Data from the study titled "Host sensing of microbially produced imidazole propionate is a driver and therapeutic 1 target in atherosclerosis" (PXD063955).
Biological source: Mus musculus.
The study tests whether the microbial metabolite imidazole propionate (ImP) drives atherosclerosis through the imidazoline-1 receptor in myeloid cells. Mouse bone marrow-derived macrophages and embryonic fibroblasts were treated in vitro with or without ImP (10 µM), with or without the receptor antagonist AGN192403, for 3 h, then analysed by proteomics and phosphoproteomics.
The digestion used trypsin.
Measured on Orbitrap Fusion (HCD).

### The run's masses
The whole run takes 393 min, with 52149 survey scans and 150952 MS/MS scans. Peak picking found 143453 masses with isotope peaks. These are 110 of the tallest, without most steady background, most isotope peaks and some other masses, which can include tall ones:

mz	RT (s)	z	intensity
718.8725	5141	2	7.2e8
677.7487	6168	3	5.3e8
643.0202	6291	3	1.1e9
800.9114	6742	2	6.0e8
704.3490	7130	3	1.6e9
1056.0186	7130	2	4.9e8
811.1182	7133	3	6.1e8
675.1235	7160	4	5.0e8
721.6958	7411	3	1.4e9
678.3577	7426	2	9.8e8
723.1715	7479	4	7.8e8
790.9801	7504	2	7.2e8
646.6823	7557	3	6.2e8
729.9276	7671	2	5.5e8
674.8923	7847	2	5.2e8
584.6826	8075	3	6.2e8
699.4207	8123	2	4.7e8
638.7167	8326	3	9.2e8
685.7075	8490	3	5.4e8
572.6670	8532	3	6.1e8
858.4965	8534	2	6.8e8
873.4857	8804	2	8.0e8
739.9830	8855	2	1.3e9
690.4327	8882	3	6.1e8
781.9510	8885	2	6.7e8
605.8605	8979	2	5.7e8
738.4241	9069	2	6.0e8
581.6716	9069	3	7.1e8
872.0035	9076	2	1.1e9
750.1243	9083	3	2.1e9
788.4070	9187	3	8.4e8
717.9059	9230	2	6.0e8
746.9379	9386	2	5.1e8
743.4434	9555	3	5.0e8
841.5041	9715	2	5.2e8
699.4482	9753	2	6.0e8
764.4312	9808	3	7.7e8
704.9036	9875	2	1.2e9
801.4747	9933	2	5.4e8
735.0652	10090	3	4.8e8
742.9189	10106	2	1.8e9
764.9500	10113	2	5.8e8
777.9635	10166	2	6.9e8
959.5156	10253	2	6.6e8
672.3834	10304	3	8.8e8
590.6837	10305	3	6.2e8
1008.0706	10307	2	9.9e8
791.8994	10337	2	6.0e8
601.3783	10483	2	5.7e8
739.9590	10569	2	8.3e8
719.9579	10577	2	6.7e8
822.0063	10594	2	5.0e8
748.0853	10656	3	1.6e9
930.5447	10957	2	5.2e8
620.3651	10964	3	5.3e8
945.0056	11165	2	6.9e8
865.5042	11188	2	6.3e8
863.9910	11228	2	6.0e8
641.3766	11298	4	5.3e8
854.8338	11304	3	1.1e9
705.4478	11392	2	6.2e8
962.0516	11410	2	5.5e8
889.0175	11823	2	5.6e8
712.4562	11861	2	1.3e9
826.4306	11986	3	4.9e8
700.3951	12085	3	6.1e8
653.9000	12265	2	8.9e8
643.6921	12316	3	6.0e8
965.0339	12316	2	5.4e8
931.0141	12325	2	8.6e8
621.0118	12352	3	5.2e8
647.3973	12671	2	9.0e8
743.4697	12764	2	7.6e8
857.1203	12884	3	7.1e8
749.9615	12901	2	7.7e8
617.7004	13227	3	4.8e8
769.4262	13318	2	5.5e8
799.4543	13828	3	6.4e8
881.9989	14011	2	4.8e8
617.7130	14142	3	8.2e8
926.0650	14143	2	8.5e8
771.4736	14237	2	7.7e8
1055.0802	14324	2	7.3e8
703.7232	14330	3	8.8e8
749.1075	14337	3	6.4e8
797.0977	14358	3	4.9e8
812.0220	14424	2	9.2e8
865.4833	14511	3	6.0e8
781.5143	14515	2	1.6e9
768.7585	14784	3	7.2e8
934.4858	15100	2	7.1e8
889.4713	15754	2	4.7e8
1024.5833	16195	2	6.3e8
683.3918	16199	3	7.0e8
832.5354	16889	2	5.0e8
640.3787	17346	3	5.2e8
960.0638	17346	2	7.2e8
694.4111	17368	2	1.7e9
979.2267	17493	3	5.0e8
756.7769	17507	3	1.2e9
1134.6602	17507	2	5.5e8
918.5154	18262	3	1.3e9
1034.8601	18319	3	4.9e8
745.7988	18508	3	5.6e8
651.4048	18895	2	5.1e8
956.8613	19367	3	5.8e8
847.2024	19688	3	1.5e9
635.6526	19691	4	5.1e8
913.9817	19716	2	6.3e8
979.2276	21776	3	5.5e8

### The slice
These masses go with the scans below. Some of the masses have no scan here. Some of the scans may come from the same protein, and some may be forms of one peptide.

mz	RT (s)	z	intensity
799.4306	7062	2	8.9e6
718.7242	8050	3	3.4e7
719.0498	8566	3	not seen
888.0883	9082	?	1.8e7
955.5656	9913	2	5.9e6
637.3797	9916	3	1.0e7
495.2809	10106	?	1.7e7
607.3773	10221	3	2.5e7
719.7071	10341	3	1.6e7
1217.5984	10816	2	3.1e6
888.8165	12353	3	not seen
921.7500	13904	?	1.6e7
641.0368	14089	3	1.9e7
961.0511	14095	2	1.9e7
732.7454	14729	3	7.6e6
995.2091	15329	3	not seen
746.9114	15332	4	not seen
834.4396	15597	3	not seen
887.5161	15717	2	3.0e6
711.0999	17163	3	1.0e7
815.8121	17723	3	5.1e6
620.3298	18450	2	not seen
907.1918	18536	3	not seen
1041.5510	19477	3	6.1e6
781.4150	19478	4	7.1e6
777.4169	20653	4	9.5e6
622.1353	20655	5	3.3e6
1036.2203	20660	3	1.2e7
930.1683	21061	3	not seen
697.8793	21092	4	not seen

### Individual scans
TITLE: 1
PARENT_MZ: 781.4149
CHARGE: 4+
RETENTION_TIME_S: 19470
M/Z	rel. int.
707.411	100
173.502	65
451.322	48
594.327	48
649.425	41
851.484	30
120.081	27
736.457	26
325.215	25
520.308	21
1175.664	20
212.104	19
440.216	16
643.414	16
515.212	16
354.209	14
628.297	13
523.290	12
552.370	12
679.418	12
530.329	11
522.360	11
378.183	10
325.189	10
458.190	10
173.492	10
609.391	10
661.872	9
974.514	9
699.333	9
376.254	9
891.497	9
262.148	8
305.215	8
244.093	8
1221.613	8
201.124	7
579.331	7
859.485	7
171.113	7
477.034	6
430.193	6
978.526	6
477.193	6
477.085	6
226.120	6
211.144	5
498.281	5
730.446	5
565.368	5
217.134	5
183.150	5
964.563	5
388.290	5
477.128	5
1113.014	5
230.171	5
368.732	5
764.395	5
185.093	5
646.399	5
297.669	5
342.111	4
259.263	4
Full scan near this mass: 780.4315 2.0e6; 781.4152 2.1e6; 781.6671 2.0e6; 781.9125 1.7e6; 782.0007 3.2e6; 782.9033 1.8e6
Candidates:
#1 [TMTpro]-AM[Oxidation]ALPSSGEGLAFFTFPNIDSPTK[TMTpro] (99%)
Peak annotations: immonium F at 120.08, internal-GL at 171.11, internal-LP-CO at 183.15, internal-PS at 185.09, internal-LP at 211.14, internal-PN at 212.10, internal-GEG at 244.09, cleaved tag at 305.22, internal-PNI at 325.19, y3++ at 325.22, y4++ at 368.73, b1 at 376.25, internal-NIDS at 430.19, internal-PNID at 440.22, y1 at 451.32, internal-PSSGE at 458.19, internal-PSSGEG at 515.21, b2 at 523.29, b3-CH4SO at 530.33, y2 at 552.37, y8-H2O++ at 579.33, b3 at 594.33, b4-CH4SO at 643.41, y3 at 649.43, y9++ at 661.87, a4 at 679.42, b4 at 707.41, y4 at 736.46, y5 at 851.48, b6 at 891.50, y6 at 964.56, b7 at 978.53, y8 at 1175.66, b10 at 1221.61

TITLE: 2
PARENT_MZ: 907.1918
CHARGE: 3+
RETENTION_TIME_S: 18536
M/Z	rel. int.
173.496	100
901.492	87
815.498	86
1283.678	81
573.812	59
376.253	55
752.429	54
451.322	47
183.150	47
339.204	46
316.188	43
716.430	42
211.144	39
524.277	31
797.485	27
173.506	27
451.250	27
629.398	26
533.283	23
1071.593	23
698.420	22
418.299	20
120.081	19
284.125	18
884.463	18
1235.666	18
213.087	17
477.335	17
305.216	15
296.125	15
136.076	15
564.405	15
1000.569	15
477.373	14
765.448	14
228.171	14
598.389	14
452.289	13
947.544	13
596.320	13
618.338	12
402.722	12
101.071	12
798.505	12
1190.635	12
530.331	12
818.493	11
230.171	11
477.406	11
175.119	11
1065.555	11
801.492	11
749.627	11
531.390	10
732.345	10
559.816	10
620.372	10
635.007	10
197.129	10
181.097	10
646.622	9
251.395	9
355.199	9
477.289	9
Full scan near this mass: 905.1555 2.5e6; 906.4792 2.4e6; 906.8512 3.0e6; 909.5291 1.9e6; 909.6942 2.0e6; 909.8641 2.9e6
Candidates:
#1 [TMTpro]-APGVSVPLQLGLPDAVPPQYGALR (90%)
Peak annotations: immonium Q at 101.07, immonium Y at 136.08, y1 at 175.12, internal-PDA at 284.13, cleaved tag at 305.22, internal-PLQ at 339.20, b1 at 376.25, y7++ at 402.72, y8++ at 451.25, internal-PLQL at 452.29, b3 at 530.33, b4 at 629.40, b5-H2O at 698.42, b5 at 716.43, b6-H2O at 797.49, b6 at 815.50, y8-NH3 at 884.46, y8 at 901.49, y9 at 1000.57, y10 at 1071.59, y12 at 1283.68

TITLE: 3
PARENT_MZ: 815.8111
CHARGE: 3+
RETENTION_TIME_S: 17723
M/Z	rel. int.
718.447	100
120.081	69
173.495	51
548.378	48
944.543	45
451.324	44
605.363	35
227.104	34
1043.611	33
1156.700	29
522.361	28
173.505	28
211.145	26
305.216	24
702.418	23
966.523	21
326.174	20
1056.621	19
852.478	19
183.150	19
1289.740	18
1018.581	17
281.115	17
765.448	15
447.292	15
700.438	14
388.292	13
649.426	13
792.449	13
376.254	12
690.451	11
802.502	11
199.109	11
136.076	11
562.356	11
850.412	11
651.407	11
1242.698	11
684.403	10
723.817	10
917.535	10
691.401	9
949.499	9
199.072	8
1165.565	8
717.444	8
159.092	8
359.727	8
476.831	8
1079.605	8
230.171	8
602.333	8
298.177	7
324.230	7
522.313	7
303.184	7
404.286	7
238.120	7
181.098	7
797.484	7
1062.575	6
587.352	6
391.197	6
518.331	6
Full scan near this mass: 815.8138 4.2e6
Candidates:
#1 [TMTpro]-VNSLPEVLPILNSNEAK[TMTpro] (99%)
Peak annotations: internal-LP-CO at 183.15, internal-PE-CO at 199.11, internal-LP at 211.15, internal-PE at 227.10, internal-SLP at 298.18, cleaved tag at 305.22, internal-LPI at 324.23, internal-PEV at 326.17, b1 at 404.29, y1 at 451.32, b2 at 518.33, y2 at 522.36, b3-H2O at 587.35, b3 at 605.36, y3 at 651.41, a4 at 690.45, b4-H2O at 700.44, b4 at 718.45, y4 at 765.45, b5-H2O at 797.48, y5 at 852.48, b6 at 944.54, y6-NH3 at 949.50, y6 at 966.52, b7 at 1043.61, y7-NH3 at 1062.58, y7 at 1079.61, b8 at 1156.70, y9 at 1289.74

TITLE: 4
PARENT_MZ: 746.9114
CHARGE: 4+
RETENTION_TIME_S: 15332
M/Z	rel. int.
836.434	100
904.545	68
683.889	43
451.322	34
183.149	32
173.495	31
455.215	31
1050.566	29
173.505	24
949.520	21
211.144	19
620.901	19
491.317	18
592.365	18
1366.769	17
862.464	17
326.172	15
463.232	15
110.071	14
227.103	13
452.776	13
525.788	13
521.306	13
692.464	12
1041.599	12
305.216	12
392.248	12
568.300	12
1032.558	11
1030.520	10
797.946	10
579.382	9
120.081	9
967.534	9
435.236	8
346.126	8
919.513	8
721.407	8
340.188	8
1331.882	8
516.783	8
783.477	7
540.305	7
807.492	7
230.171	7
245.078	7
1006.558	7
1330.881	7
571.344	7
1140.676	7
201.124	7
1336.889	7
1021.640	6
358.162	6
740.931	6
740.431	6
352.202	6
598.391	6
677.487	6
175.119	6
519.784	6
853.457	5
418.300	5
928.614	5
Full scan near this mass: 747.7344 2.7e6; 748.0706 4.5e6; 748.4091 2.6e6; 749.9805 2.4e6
Candidates:
#1 [TMTpro]-SVTEDLTPIEDIPEVHPDLQK[TMTpro] with an M+1 precursor (99%)
Peak annotations: immonium H at 110.07, internal-PI-CO at 183.15, internal-VT at 201.12, internal-PI at 211.14, internal-PE at 227.10, internal-ED at 245.08, cleaved tag at 305.22, internal-DIP at 326.17, internal-PIE at 340.19, internal-TED at 346.13, internal-EDL at 358.16, b1 at 392.25, y1 at 451.32, y5++ at 452.78, internal-PIED at 455.22, internal-PEVH at 463.23, b2 at 491.32, y6++ at 521.31, internal-PIEDI at 568.30, y2 at 579.38, b3 at 592.37, y9++ at 683.89, y3 at 692.46, b4 at 721.41, y10++ at 740.43, y10++ iso1 at 740.93, y11++ at 797.95, y4 at 807.49, b5 at 836.43, y12-H2O++ at 853.46, y12++ at 862.46, y5 at 904.55, b6 at 949.52, y14++ at 967.53, b7-H2O at 1032.56, y6 at 1041.60, b7 at 1050.57, y7 at 1140.68, y9 at 1366.77

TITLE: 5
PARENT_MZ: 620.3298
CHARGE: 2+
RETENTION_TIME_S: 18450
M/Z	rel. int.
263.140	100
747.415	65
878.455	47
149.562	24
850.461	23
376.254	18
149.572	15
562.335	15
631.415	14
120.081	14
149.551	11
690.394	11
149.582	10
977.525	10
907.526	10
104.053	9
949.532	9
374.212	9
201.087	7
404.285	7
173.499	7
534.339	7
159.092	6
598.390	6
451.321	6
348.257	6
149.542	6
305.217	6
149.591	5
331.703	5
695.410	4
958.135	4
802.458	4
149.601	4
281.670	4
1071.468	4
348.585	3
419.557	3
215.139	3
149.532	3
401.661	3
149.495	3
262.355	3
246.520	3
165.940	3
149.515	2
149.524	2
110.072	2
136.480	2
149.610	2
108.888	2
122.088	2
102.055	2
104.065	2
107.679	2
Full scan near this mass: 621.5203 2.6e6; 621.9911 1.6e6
Candidates:
#1 [TMTpro]-AWQGMVPF (98%)
Peak annotations: immonium M at 104.05, immonium F at 120.08, immonium W at 159.09, y2 at 263.14, cleaved tag at 305.22, a1 at 348.26, b1 at 376.25, a2 at 534.34, b2 at 562.34, b3 at 690.39, b4 at 747.42, a5 at 850.46, b5 at 878.46, a6 at 949.53, b6 at 977.53

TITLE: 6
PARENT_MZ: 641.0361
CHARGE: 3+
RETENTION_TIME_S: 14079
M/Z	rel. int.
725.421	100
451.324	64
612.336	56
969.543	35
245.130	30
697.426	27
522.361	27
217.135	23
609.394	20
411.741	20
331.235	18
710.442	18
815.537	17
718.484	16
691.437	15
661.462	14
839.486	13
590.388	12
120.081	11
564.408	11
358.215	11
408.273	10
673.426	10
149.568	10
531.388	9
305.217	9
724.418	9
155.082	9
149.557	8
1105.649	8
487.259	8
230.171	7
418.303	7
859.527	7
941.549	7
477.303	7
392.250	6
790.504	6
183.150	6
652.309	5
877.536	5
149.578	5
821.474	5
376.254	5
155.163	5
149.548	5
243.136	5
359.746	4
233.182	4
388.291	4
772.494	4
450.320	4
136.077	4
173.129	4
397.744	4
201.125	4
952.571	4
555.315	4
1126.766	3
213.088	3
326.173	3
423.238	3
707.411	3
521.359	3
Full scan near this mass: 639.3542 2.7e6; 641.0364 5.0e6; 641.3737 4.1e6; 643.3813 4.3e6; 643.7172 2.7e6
Candidates:
#1 [TMTpro]-SYGIPFIETSAK[TMTpro] (99%)
Peak annotations: immonium F at 120.08, immonium Y at 136.08, internal-PF-CO at 217.14, internal-IE at 243.14, internal-PF at 245.13, cleaved tag at 305.22, internal-IPF at 358.22, b1 at 392.25, y1 at 451.32, internal-PFIE at 487.26, y2 at 522.36, b2 at 555.32, y3 at 609.39, b3 at 612.34, a4 at 697.43, b4-H2O at 707.41, y4 at 710.44, b4 at 725.42, y5-H2O at 821.47, y5 at 839.49, a6 at 941.55, y6 at 952.57, b6 at 969.54
Probably co-isolated: [TMTpro]-ATLTVSLDPGPLK[TMTpro]/3 at m/z 640.73, with b2 at 477.30, y2 at 564.41, b3 at 590.39, y3 at 661.46, b4 at 691.44, y4 at 718.48, b5 at 790.50, y5 at 815.54, b6 at 877.54, b8 at 1105.65

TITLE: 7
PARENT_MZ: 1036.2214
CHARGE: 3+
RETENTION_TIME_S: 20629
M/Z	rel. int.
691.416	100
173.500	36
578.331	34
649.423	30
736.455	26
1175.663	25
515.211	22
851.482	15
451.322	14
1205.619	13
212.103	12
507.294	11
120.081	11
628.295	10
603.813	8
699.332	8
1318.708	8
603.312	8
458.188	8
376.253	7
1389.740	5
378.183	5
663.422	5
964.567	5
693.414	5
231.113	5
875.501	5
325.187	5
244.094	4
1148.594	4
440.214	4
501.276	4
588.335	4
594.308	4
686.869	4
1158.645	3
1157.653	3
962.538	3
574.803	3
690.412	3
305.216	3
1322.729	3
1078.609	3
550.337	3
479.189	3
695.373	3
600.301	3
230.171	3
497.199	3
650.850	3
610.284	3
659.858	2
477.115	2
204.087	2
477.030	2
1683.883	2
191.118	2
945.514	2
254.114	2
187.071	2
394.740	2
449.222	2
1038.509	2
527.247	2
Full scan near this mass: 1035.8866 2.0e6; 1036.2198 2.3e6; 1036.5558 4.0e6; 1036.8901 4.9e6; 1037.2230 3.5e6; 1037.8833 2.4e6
Against scan 1, the neutral mass is about 15.99 Da lighter. The peaks in common include scan 1's b1, y1, y3, y4, y5, y6 and y8. Shifted by that mass: that scan's b2 to 507.29, b3 to 578.33, b4 to 691.42, b6 to 875.50, b7 to 962.54.
Candidates:
#1 [TMTpro]-AMALPSSGEGLAFFTFPNIDSPTK[TMTpro] (99%)
Peak annotations: immonium F at 120.08, internal-GE at 187.07, internal-PN at 212.10, internal-GEG at 244.09, cleaved tag at 305.22, internal-PNI at 325.19, b1 at 376.25, internal-PNID at 440.21, y1 at 451.32, internal-PSSGE at 458.19, b2 at 507.29, internal-PSSGEG at 515.21, internal-PNIDS at 527.25, a3 at 550.34, b3 at 578.33, y8++ at 588.34, y3 at 649.42, a4 at 663.42, b4 at 691.42, y4 at 736.46, y5 at 851.48, b6 at 875.50, b7 at 962.54, y6 at 964.57, y7 at 1078.61, b9 at 1148.59, y8-H2O at 1157.65, y8-NH3 at 1158.65, y8 at 1175.66, b10 at 1205.62, b11 at 1318.71, y9 at 1322.73, b12 at 1389.74, b14 at 1683.88

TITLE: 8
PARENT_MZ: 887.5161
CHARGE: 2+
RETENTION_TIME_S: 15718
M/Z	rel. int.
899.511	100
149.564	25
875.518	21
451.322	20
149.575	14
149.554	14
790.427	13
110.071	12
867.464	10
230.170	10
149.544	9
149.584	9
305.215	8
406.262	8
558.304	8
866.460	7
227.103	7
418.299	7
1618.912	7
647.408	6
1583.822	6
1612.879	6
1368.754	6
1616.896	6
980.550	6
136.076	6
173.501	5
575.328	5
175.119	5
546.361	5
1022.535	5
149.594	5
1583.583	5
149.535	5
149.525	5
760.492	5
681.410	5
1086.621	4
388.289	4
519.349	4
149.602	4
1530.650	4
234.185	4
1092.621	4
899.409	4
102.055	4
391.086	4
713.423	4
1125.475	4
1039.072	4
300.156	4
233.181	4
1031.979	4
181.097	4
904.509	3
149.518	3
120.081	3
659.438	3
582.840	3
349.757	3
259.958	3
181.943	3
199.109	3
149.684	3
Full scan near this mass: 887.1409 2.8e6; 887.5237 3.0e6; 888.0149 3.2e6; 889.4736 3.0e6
Candidates:
#1 [TMTpro]-TLQLDPNIPGVFR (99%)
Peak annotations: immonium F at 120.08, y1 at 175.12, cleaved tag at 305.22, b1 at 406.26, b2 at 519.35, y5-NH3 at 558.30, y5 at 575.33, b3 at 647.41, b4 at 760.49, b5 at 875.52, y8 at 899.51, b7 at 1086.62, y12 at 1368.75

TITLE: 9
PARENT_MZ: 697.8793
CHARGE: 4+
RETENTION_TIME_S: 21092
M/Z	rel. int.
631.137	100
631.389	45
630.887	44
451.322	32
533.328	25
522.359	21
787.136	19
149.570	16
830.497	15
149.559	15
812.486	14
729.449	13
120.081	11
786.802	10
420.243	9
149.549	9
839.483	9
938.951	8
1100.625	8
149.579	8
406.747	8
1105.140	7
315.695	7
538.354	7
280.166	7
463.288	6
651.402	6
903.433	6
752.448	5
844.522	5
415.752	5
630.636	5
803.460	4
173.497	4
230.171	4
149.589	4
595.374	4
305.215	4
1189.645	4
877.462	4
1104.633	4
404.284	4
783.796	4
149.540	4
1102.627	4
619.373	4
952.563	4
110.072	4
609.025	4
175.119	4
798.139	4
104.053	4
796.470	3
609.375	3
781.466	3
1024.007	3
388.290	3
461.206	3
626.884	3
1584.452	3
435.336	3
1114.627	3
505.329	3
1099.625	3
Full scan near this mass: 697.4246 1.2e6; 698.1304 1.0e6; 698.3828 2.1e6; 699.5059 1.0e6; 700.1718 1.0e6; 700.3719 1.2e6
Candidates:
#1 [TMTpro]-DIPVTIMDVFDQSALSTEAK[TMTpro] (99%)
Peak annotations: immonium M at 104.05, immonium F at 120.08, cleaved tag at 305.22, b1 at 420.24, y1 at 451.32, internal-TIMD at 461.21, a2 at 505.33, y2 at 522.36, b2 at 533.33, y3 at 651.40, b4 at 729.45, y4 at 752.45, b5-H2O at 812.49, b5 at 830.50, y5 at 839.48, y6 at 952.56, b8 at 1189.65

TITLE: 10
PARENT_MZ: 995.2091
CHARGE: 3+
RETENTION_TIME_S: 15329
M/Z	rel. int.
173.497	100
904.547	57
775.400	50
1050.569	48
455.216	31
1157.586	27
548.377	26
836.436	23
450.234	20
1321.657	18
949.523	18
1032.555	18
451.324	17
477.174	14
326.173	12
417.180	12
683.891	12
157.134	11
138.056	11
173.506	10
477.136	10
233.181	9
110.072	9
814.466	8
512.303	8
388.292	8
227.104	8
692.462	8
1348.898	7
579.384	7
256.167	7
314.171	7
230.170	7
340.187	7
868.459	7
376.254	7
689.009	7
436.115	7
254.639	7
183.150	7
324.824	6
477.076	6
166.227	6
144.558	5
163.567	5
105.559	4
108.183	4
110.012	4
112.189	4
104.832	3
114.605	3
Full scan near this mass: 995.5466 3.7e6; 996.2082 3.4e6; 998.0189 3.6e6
Candidates:
#1 [TMTpro]-SVTEDLTPIEDIPEVHPDLQK[TMTpro] (90%)
Peak annotations: immonium H at 110.07, internal-DIP at 326.17, internal-PIE at 340.19, y1 at 451.32, internal-PIED at 455.22, y6-H2O++ at 512.30, y2 at 579.38, y9++ at 683.89, y3 at 692.46, b5 at 836.44, y5 at 904.55, b6 at 949.52, b7-H2O at 1032.56, b7 at 1050.57

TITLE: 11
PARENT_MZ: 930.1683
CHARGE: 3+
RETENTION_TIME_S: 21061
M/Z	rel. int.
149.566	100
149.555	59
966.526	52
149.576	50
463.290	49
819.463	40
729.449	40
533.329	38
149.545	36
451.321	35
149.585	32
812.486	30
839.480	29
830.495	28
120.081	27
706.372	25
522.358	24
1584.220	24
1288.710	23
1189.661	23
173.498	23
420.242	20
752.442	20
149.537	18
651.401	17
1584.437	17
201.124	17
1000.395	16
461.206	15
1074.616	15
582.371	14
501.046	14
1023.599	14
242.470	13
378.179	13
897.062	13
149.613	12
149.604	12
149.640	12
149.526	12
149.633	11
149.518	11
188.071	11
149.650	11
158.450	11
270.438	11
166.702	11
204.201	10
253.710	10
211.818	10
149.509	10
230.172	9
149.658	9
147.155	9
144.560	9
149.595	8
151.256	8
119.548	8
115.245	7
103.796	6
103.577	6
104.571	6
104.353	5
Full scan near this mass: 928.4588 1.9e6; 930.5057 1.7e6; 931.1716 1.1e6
The same neutral mass as scan 9, in a different charge state. The peaks in common include that scan's b4, b5, b8, y1, y2, y3, y4 and y5.
Candidates:
#1 [TMTpro]-DIPVTIMDVFDQSALSTEAK[TMTpro] (99%)
Peak annotations: immonium F at 120.08, b1 at 420.24, y1 at 451.32, internal-TIMD at 461.21, y2 at 522.36, b2 at 533.33, y3 at 651.40, b4 at 729.45, y4 at 752.44, b5-H2O at 812.49, b5 at 830.50, y5 at 839.48, y7 at 1023.60, b7 at 1074.62, b8 at 1189.66, b9 at 1288.71

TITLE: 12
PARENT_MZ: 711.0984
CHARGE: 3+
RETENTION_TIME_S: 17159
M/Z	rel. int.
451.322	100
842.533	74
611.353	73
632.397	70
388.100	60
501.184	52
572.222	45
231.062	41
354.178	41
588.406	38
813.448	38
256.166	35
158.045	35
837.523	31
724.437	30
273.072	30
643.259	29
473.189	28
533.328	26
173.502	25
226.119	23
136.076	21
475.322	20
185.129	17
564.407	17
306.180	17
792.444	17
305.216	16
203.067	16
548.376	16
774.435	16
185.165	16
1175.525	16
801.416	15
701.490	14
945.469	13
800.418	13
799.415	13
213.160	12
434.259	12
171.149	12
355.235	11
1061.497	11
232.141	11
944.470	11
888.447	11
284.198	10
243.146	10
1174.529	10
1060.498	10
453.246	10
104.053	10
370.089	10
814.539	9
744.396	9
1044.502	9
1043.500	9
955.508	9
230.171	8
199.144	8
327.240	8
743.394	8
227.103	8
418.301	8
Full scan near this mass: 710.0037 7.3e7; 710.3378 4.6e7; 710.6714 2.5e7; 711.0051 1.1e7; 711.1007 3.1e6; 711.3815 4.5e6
Candidates:
#1 [TMTpro]-EVVPLPQQVLC[Carbamidomethyl]LK[TMTpro] (99%)
Peak annotations: cleaved tag at 305.22, internal-PQQ at 354.18, b1 at 434.26, y1 at 451.32, internal-PQQV at 453.25, b2 at 533.33, y2 at 564.41, b3 at 632.40, y3 at 724.44, a5 at 814.54, y4 at 837.52, b5 at 842.53

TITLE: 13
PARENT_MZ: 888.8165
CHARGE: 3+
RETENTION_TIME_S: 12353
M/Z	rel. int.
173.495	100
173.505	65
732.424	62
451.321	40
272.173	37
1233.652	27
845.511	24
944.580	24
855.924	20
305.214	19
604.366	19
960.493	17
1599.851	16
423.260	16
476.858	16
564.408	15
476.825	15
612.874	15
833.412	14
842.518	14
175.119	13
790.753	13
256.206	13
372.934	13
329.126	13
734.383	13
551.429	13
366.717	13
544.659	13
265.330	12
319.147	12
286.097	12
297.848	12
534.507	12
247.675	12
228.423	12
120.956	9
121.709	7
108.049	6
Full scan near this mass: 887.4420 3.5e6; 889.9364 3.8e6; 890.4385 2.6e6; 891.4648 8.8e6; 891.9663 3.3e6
Candidates:
#1 [TMTpro]-GLEQIVC[Carbamidomethyl]EPHNEINYLK[TMTpro] (99%)
Peak annotations: cleaved tag at 305.21, y1 at 451.32, y2 at 564.41, b3 at 604.37, b4 at 732.42, b10++ at 734.38, b5 at 845.51, b12++ at 855.92, b6 at 944.58, b14-H2O++ at 960.49, b8 at 1233.65

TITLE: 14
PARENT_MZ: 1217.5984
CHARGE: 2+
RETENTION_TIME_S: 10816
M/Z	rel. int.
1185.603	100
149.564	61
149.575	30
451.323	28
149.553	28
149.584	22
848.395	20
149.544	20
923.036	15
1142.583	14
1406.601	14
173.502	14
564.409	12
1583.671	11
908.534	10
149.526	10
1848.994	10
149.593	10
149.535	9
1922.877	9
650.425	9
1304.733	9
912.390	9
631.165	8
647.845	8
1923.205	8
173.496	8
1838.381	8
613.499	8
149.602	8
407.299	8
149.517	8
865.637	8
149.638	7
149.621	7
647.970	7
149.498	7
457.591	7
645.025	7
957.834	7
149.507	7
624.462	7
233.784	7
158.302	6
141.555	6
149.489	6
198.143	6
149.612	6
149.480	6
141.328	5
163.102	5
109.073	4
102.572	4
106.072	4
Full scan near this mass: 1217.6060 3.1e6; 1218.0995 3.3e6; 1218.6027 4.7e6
Candidates:
#1 [Acetyl]-M[Oxidation]ERPQPDSMPQDLSEALK[TMTpro] (80%)
#2 [Acetyl]-MERPQPDSM[Oxidation]PQDLSEALK[TMTpro] (10%)
The site of the modification is ambiguous.
Peak annotations, taking the likeliest candidate: y1 at 451.32, y2 at 564.41, b7-CH4SO at 848.40, b7 at 912.39, parent-CH4SO++ at 1185.60, y9 at 1304.73, b12-CH4SO at 1406.60, b13 at 1583.67

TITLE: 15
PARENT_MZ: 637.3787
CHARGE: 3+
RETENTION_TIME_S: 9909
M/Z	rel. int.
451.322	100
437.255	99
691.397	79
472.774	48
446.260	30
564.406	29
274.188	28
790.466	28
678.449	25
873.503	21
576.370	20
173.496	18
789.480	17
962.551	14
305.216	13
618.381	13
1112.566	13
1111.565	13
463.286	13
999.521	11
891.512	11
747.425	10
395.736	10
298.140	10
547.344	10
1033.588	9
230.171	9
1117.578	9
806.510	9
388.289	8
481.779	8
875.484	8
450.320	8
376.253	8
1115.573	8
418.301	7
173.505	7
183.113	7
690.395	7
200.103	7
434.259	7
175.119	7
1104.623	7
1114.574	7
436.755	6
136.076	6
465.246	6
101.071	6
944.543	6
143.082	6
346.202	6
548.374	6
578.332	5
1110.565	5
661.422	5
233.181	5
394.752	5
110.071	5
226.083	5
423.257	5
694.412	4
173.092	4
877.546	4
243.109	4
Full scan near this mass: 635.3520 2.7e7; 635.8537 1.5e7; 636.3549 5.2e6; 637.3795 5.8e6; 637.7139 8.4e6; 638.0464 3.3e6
Candidates:
#1 [TMTpro]-ASIDVTAAAQNIK[TMTpro] (99%)
Peak annotations: immonium Q at 101.07, internal-AA at 143.08, internal-TA at 173.09, internal-AQ at 200.10, internal-QN at 243.11, cleaved tag at 305.22, b1 at 376.25, y1 at 451.32, b2 at 463.29, a3 at 548.37, y2 at 564.41, b3 at 576.37, y3-NH3 at 661.42, y3 at 678.45, b4 at 691.40, y4-NH3 at 789.48, b5 at 790.47, y4 at 806.51, b6-H2O at 873.50, y5 at 877.55, b6 at 891.51, b7-H2O at 944.54, b7 at 962.55, b8 at 1033.59, b9 at 1104.62

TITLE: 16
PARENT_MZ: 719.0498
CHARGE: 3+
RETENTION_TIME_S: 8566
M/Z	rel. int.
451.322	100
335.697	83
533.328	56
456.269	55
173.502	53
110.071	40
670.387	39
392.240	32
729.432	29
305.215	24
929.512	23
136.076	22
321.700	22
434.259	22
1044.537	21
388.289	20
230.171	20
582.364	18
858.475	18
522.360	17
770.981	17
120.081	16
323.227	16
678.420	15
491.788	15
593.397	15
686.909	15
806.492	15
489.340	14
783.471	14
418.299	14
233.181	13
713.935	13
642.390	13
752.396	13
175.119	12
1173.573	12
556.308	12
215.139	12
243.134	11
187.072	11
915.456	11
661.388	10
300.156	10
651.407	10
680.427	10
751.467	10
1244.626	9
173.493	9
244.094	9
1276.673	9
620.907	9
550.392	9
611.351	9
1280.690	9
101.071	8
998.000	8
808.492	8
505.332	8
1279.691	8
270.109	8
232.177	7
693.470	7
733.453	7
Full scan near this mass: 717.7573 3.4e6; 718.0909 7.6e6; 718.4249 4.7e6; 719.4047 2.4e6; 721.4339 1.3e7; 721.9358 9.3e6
Candidates:
#1 [TMTpro]-EVHIQAEN[Deamidated]AEFMK[TMTpro] (99%)
Peak annotations: immonium Q at 101.07, immonium H at 110.07, immonium F at 120.08, internal-N[Deamidated]A at 187.07, cleaved tag at 305.22, b3++ at 335.70, b4++ at 392.24, b1 at 434.26, y1 at 451.32, b5++ at 456.27, b6++ at 491.79, a2 at 505.33, b2 at 533.33, b7++ at 556.31, y2 at 582.36, a3 at 642.39, b3 at 670.39, y3 at 729.43, b4 at 783.47, y4 at 858.48, y5 at 929.51, y6 at 1044.54, y7 at 1173.57, y8 at 1244.63

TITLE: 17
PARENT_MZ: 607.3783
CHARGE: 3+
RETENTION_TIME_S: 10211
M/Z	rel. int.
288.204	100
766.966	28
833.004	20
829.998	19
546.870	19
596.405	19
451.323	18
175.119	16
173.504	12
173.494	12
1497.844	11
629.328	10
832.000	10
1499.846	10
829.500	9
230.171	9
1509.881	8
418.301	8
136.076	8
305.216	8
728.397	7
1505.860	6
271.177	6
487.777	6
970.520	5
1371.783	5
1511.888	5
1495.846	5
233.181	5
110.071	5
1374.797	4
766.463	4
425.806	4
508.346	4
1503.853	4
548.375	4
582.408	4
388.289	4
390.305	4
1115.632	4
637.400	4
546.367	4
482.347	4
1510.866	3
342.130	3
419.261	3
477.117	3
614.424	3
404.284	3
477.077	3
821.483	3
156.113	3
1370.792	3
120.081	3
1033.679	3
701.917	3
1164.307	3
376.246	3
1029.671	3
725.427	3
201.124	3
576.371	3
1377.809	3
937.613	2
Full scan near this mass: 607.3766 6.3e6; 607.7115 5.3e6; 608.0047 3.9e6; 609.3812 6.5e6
Candidates:
#1 [TMTpro]-IK[TMTpro]LEVPEDLR (99%)
Peak annotations: y1 at 175.12, y2-NH3 at 271.18, y2 at 288.20, cleaved tag at 305.22, internal-PED at 342.13, a1 at 390.31, b1 at 418.30, b2++ at 425.81, b3++ at 482.35, b4++ at 546.87, b5++ at 596.41, y5 at 629.33, y9++ at 701.92, y6 at 728.40, b8++ at 766.97, y8 at 970.52

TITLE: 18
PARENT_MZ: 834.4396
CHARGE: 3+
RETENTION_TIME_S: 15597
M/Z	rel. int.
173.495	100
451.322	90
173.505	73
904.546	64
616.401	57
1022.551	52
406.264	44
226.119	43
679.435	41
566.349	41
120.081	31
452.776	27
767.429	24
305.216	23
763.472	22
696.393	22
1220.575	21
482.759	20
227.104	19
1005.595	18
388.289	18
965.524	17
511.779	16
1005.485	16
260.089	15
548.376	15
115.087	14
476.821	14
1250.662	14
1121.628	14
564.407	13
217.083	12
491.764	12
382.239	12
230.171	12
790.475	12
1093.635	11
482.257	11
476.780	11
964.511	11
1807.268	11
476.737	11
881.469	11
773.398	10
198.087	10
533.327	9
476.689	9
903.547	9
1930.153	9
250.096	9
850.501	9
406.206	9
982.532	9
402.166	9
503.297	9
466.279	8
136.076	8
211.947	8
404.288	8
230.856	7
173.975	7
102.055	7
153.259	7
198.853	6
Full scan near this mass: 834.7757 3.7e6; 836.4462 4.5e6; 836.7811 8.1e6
Candidates:
#1 [TMTpro]-TPLFSDGVEMDTPQLDK[TMTpro] (99%)
Peak annotations: immonium E at 102.06, immonium F at 120.08, internal-DT at 217.08, internal-PQ at 226.12, internal-SDG at 260.09, cleaved tag at 305.22, b1 at 406.26, y1 at 451.32, y5++ at 452.78, y6++ at 503.30, y2 at 566.35, b3 at 616.40, y3 at 679.44, b4 at 763.47, b5 at 850.50, y5 at 904.55, b6 at 965.52, y6 at 1005.60, b7 at 1022.55, b8 at 1121.63, b9 at 1250.66

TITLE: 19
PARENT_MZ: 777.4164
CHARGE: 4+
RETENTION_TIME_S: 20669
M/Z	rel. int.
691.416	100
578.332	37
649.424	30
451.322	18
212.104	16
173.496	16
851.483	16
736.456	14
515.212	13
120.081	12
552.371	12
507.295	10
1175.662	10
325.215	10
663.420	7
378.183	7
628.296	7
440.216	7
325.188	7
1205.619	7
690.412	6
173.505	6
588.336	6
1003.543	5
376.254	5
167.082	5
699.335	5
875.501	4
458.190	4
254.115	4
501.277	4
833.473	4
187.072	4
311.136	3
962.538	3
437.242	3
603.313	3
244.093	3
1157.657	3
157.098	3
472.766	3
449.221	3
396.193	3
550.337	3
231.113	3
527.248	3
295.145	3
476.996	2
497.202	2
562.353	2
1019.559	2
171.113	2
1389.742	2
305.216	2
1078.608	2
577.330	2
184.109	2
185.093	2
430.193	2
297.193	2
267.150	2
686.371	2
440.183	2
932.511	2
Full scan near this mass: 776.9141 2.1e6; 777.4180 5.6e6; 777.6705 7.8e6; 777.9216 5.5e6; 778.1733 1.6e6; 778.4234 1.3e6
The same neutral mass as scan 7, at another charge. The peaks in common include scan 7's b12, y1, y3, y4, y5, y7, y8 and y8++.
Candidates:
#1 [TMTpro]-AMALPSSGEGLAFFTFPNIDSPTK[TMTpro] (99%)
Peak annotations: immonium F at 120.08, internal-PS-CO at 157.10, internal-PS-H2O at 167.08, internal-GL at 171.11, internal-PN-CO at 184.11, internal-PS at 185.09, internal-GE at 187.07, internal-PN at 212.10, internal-GEG at 244.09, internal-FF-CO at 267.15, internal-FF at 295.15, cleaved tag at 305.22, internal-PNI at 325.19, y3++ at 325.22, b1 at 376.25, internal-FFT-H2O at 378.18, internal-FFT at 396.19, internal-NIDS at 430.19, internal-PNID at 440.22, y1 at 451.32, internal-PSSGE at 458.19, b2 at 507.30, internal-PSSGEG at 515.21, internal-PNIDS at 527.25, a3 at 550.34, y2 at 552.37, b3 at 578.33, y8++ at 588.34, y3 at 649.42, a4 at 663.42, b4 at 691.42, y4 at 736.46, y5-H2O at 833.47, y5 at 851.48, b6 at 875.50, b7 at 962.54, b8 at 1019.56, y7 at 1078.61, y8-H2O at 1157.66, y8 at 1175.66, b10 at 1205.62, b12 at 1389.74

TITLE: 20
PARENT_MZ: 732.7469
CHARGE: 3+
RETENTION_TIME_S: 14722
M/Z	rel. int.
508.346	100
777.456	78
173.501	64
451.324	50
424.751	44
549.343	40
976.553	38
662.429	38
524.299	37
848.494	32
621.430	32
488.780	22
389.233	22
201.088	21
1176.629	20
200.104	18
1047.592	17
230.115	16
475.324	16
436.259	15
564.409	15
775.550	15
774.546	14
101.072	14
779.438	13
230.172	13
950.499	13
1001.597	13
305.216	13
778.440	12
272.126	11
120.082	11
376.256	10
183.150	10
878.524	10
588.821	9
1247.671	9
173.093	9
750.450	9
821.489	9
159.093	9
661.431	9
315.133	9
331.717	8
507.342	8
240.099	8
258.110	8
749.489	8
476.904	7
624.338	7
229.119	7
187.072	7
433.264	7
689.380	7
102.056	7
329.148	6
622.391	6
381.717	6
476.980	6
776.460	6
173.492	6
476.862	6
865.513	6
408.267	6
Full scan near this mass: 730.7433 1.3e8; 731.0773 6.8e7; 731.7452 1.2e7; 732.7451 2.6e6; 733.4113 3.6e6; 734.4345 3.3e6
Candidates:
#1 [TMTpro]-MLIDAQAEAAEQLGK[TMTpro] (99%)
Peak annotations: immonium Q at 101.07, immonium E at 102.06, internal-AE-CO at 173.09, internal-DA at 187.07, internal-AQ at 200.10, internal-AE at 201.09, internal-ID at 229.12, internal-EQ-CO at 230.12, internal-EQ-H2O at 240.10, internal-EQ at 258.11, internal-AEA at 272.13, cleaved tag at 305.22, internal-DAQ at 315.13, internal-QAE at 329.15, a1 at 408.27, b1 at 436.26, y1 at 451.32, y2 at 508.35, b2 at 549.34, y3 at 621.43, b3 at 662.43, y4 at 749.49, b4 at 777.46, b5 at 848.49, b6 at 976.55, b7 at 1047.59, b8 at 1176.63, b9 at 1247.67

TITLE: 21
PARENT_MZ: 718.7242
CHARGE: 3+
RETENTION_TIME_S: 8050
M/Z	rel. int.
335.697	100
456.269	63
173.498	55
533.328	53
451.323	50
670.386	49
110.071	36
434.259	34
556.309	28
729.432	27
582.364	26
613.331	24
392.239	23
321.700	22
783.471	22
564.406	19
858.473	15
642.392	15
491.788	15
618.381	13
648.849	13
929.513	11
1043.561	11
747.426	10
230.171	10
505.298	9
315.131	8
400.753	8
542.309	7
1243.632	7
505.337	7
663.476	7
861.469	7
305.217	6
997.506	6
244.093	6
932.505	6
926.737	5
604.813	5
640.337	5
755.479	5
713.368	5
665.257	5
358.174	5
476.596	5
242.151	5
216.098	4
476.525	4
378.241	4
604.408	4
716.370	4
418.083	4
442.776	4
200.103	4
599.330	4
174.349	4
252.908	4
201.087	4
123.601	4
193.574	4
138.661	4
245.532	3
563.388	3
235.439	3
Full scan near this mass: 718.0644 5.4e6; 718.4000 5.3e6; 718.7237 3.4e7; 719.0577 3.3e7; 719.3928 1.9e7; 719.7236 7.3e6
Relative to scan 16, this peptide measures about 0.98 Da lighter. The peaks in common include scan 16's b5++, b6++, b7++, y1, y2, y3, y4 and y5. Moved by the same mass: scan 16's y6 to 1043.56, y8 to 1243.63.
Candidates:
#1 [TMTpro]-EVHIQAENAEFMK[TMTpro] (99%)
Peak annotations: immonium H at 110.07, internal-QA at 200.10, internal-AE at 201.09, internal-EN-CO at 216.10, internal-IQ at 242.15, internal-EN at 244.09, cleaved tag at 305.22, internal-AEN at 315.13, b3++ at 335.70, b4++ at 392.24, b1 at 434.26, y1 at 451.32, b5++ at 456.27, b6++ at 491.79, a2 at 505.34, b2 at 533.33, b7++ at 556.31, y2 at 582.36, b8-NH3++ at 604.81, b8++ at 613.33, b9-NH3++ at 640.34, a3 at 642.39, b9++ at 648.85, b3 at 670.39, b10++ at 713.37, y3 at 729.43, a4 at 755.48, b4 at 783.47, y4 at 858.47, y5 at 929.51, y6 at 1043.56, y8 at 1243.63
Probably co-isolated: [TMTpro]-EALENANTNTEVLK[TMTpro]/3 at m/z 718.73, with b2 at 505.30, y2 at 564.41, b3 at 618.38, y3 at 663.48, b4 at 747.43, b5 at 861.47, b6 at 932.51

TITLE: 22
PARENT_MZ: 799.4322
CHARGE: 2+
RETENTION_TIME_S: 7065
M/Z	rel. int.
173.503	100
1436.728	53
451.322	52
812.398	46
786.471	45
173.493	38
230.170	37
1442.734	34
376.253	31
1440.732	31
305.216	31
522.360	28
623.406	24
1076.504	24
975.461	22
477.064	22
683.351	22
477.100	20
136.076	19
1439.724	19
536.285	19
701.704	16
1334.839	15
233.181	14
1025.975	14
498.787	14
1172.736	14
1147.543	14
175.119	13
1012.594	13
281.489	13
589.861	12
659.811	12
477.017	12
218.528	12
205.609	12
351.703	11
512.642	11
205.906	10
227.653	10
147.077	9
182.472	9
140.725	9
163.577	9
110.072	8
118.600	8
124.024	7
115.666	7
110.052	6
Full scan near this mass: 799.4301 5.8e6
Candidates:
#1 [TMTpro]-AC[Carbamidomethyl]FEYTAK[TMTpro] (99%)
Peak annotations: immonium Y at 136.08, cleaved tag at 305.22, b1 at 376.25, y1 at 451.32, y2 at 522.36, b2 at 536.29, y3 at 623.41, b3 at 683.35, y4 at 786.47, b4 at 812.40, b5 at 975.46, b6 at 1076.50, b7 at 1147.54

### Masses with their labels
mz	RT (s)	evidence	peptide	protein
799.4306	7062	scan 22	[TMTpro]-AC[Carbamidomethyl]FEYTAK[TMTpro]	Itga6
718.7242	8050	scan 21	[TMTpro]-EVHIQAENAEFMK[TMTpro]	Hmox1
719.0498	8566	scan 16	[TMTpro]-EVHIQAEN[Deamidated]AEFMK[TMTpro]	Hmox1
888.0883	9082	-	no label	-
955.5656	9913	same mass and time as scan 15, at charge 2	[TMTpro]-ASIDVTAAAQNIK[TMTpro]	Itga6
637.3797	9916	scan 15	[TMTpro]-ASIDVTAAAQNIK[TMTpro]	Itga6
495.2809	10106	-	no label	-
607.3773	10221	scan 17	[TMTpro]-IK[TMTpro]LEVPEDLR	Fmr1
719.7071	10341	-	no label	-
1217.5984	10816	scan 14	[Acetyl]-M[Oxidation]ERPQPDSMPQDLSEALK[TMTpro] (site uncertain)	Hmox1
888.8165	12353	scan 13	[TMTpro]-GLEQIVC[Carbamidomethyl]EPHNEINYLK[TMTpro]	Itga6
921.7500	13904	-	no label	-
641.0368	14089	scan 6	[TMTpro]-SYGIPFIETSAK[TMTpro]	Nras (or a close relative)
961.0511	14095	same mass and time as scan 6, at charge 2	[TMTpro]-SYGIPFIETSAK[TMTpro]	Nras (or a close relative)
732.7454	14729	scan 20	[TMTpro]-MLIDAQAEAAEQLGK[TMTpro]	Rap1gds1
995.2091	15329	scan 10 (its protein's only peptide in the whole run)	[TMTpro]-SVTEDLTPIEDIPEVHPDLQK[TMTpro]	Ddx51 (rests on one peptide)
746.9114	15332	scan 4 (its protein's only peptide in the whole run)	[TMTpro]-SVTEDLTPIEDIPEVHPDLQK[TMTpro] with an M+1 precursor	Ddx51 (rests on one peptide)
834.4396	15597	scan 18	[TMTpro]-TPLFSDGVEMDTPQLDK[TMTpro]	Herc1
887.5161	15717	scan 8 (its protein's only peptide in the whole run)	[TMTpro]-TLQLDPNIPGVFR	Atp6v0a2 (rests on one peptide)
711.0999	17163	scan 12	[TMTpro]-EVVPLPQQVLC[Carbamidomethyl]LK[TMTpro]	Herc1
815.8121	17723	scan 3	[TMTpro]-VNSLPEVLPILNSNEAK[TMTpro]	Itga6
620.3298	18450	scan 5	[TMTpro]-AWQGMVPF	Fmr1
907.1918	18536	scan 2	[TMTpro]-APGVSVPLQLGLPDAVPPQYGALR	Herc1
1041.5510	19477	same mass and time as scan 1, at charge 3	[TMTpro]-AM[Oxidation]ALPSSGEGLAFFTFPNIDSPTK[TMTpro]	Hmox1
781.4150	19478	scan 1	[TMTpro]-AM[Oxidation]ALPSSGEGLAFFTFPNIDSPTK[TMTpro]	Hmox1
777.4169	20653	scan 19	[TMTpro]-AMALPSSGEGLAFFTFPNIDSPTK[TMTpro]	Hmox1
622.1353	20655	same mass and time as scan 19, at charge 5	[TMTpro]-AMALPSSGEGLAFFTFPNIDSPTK[TMTpro]	Hmox1
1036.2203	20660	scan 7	[TMTpro]-AMALPSSGEGLAFFTFPNIDSPTK[TMTpro]	Hmox1
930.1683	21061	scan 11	[TMTpro]-DIPVTIMDVFDQSALSTEAK[TMTpro]	Spg21
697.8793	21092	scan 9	[TMTpro]-DIPVTIMDVFDQSALSTEAK[TMTpro]	Spg21

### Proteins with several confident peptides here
- Scans 1, 7, 14, 16, 19 and 21: 3 peptides of Heme oxygenase 1 (Hmox1, P14901). These scans cover residues 1-18, 23-35 and 154-177 of its 289 residues.
- Scans 2, 12 and 18: 3 peptides of HECT-type E3 ubiquitin transferase (Herc1, E9PZP8). These scans cover residues 46-58, 1175-1191 and 4365-4388 of its 4859 residues.
- Scans 3, 13, 15 and 22: 4 peptides of Integrin alpha-6 (Itga6, Q61739). These scans cover residues 501-508, 597-613, 875-891 and 977-989 of its 1091 residues.
- Scans 5 and 17: 2 peptides of Fragile X messenger ribonucleoprotein 1 (Fmr1, P35922). These scans cover residues 129-138 and 393-400 of its 614 residues.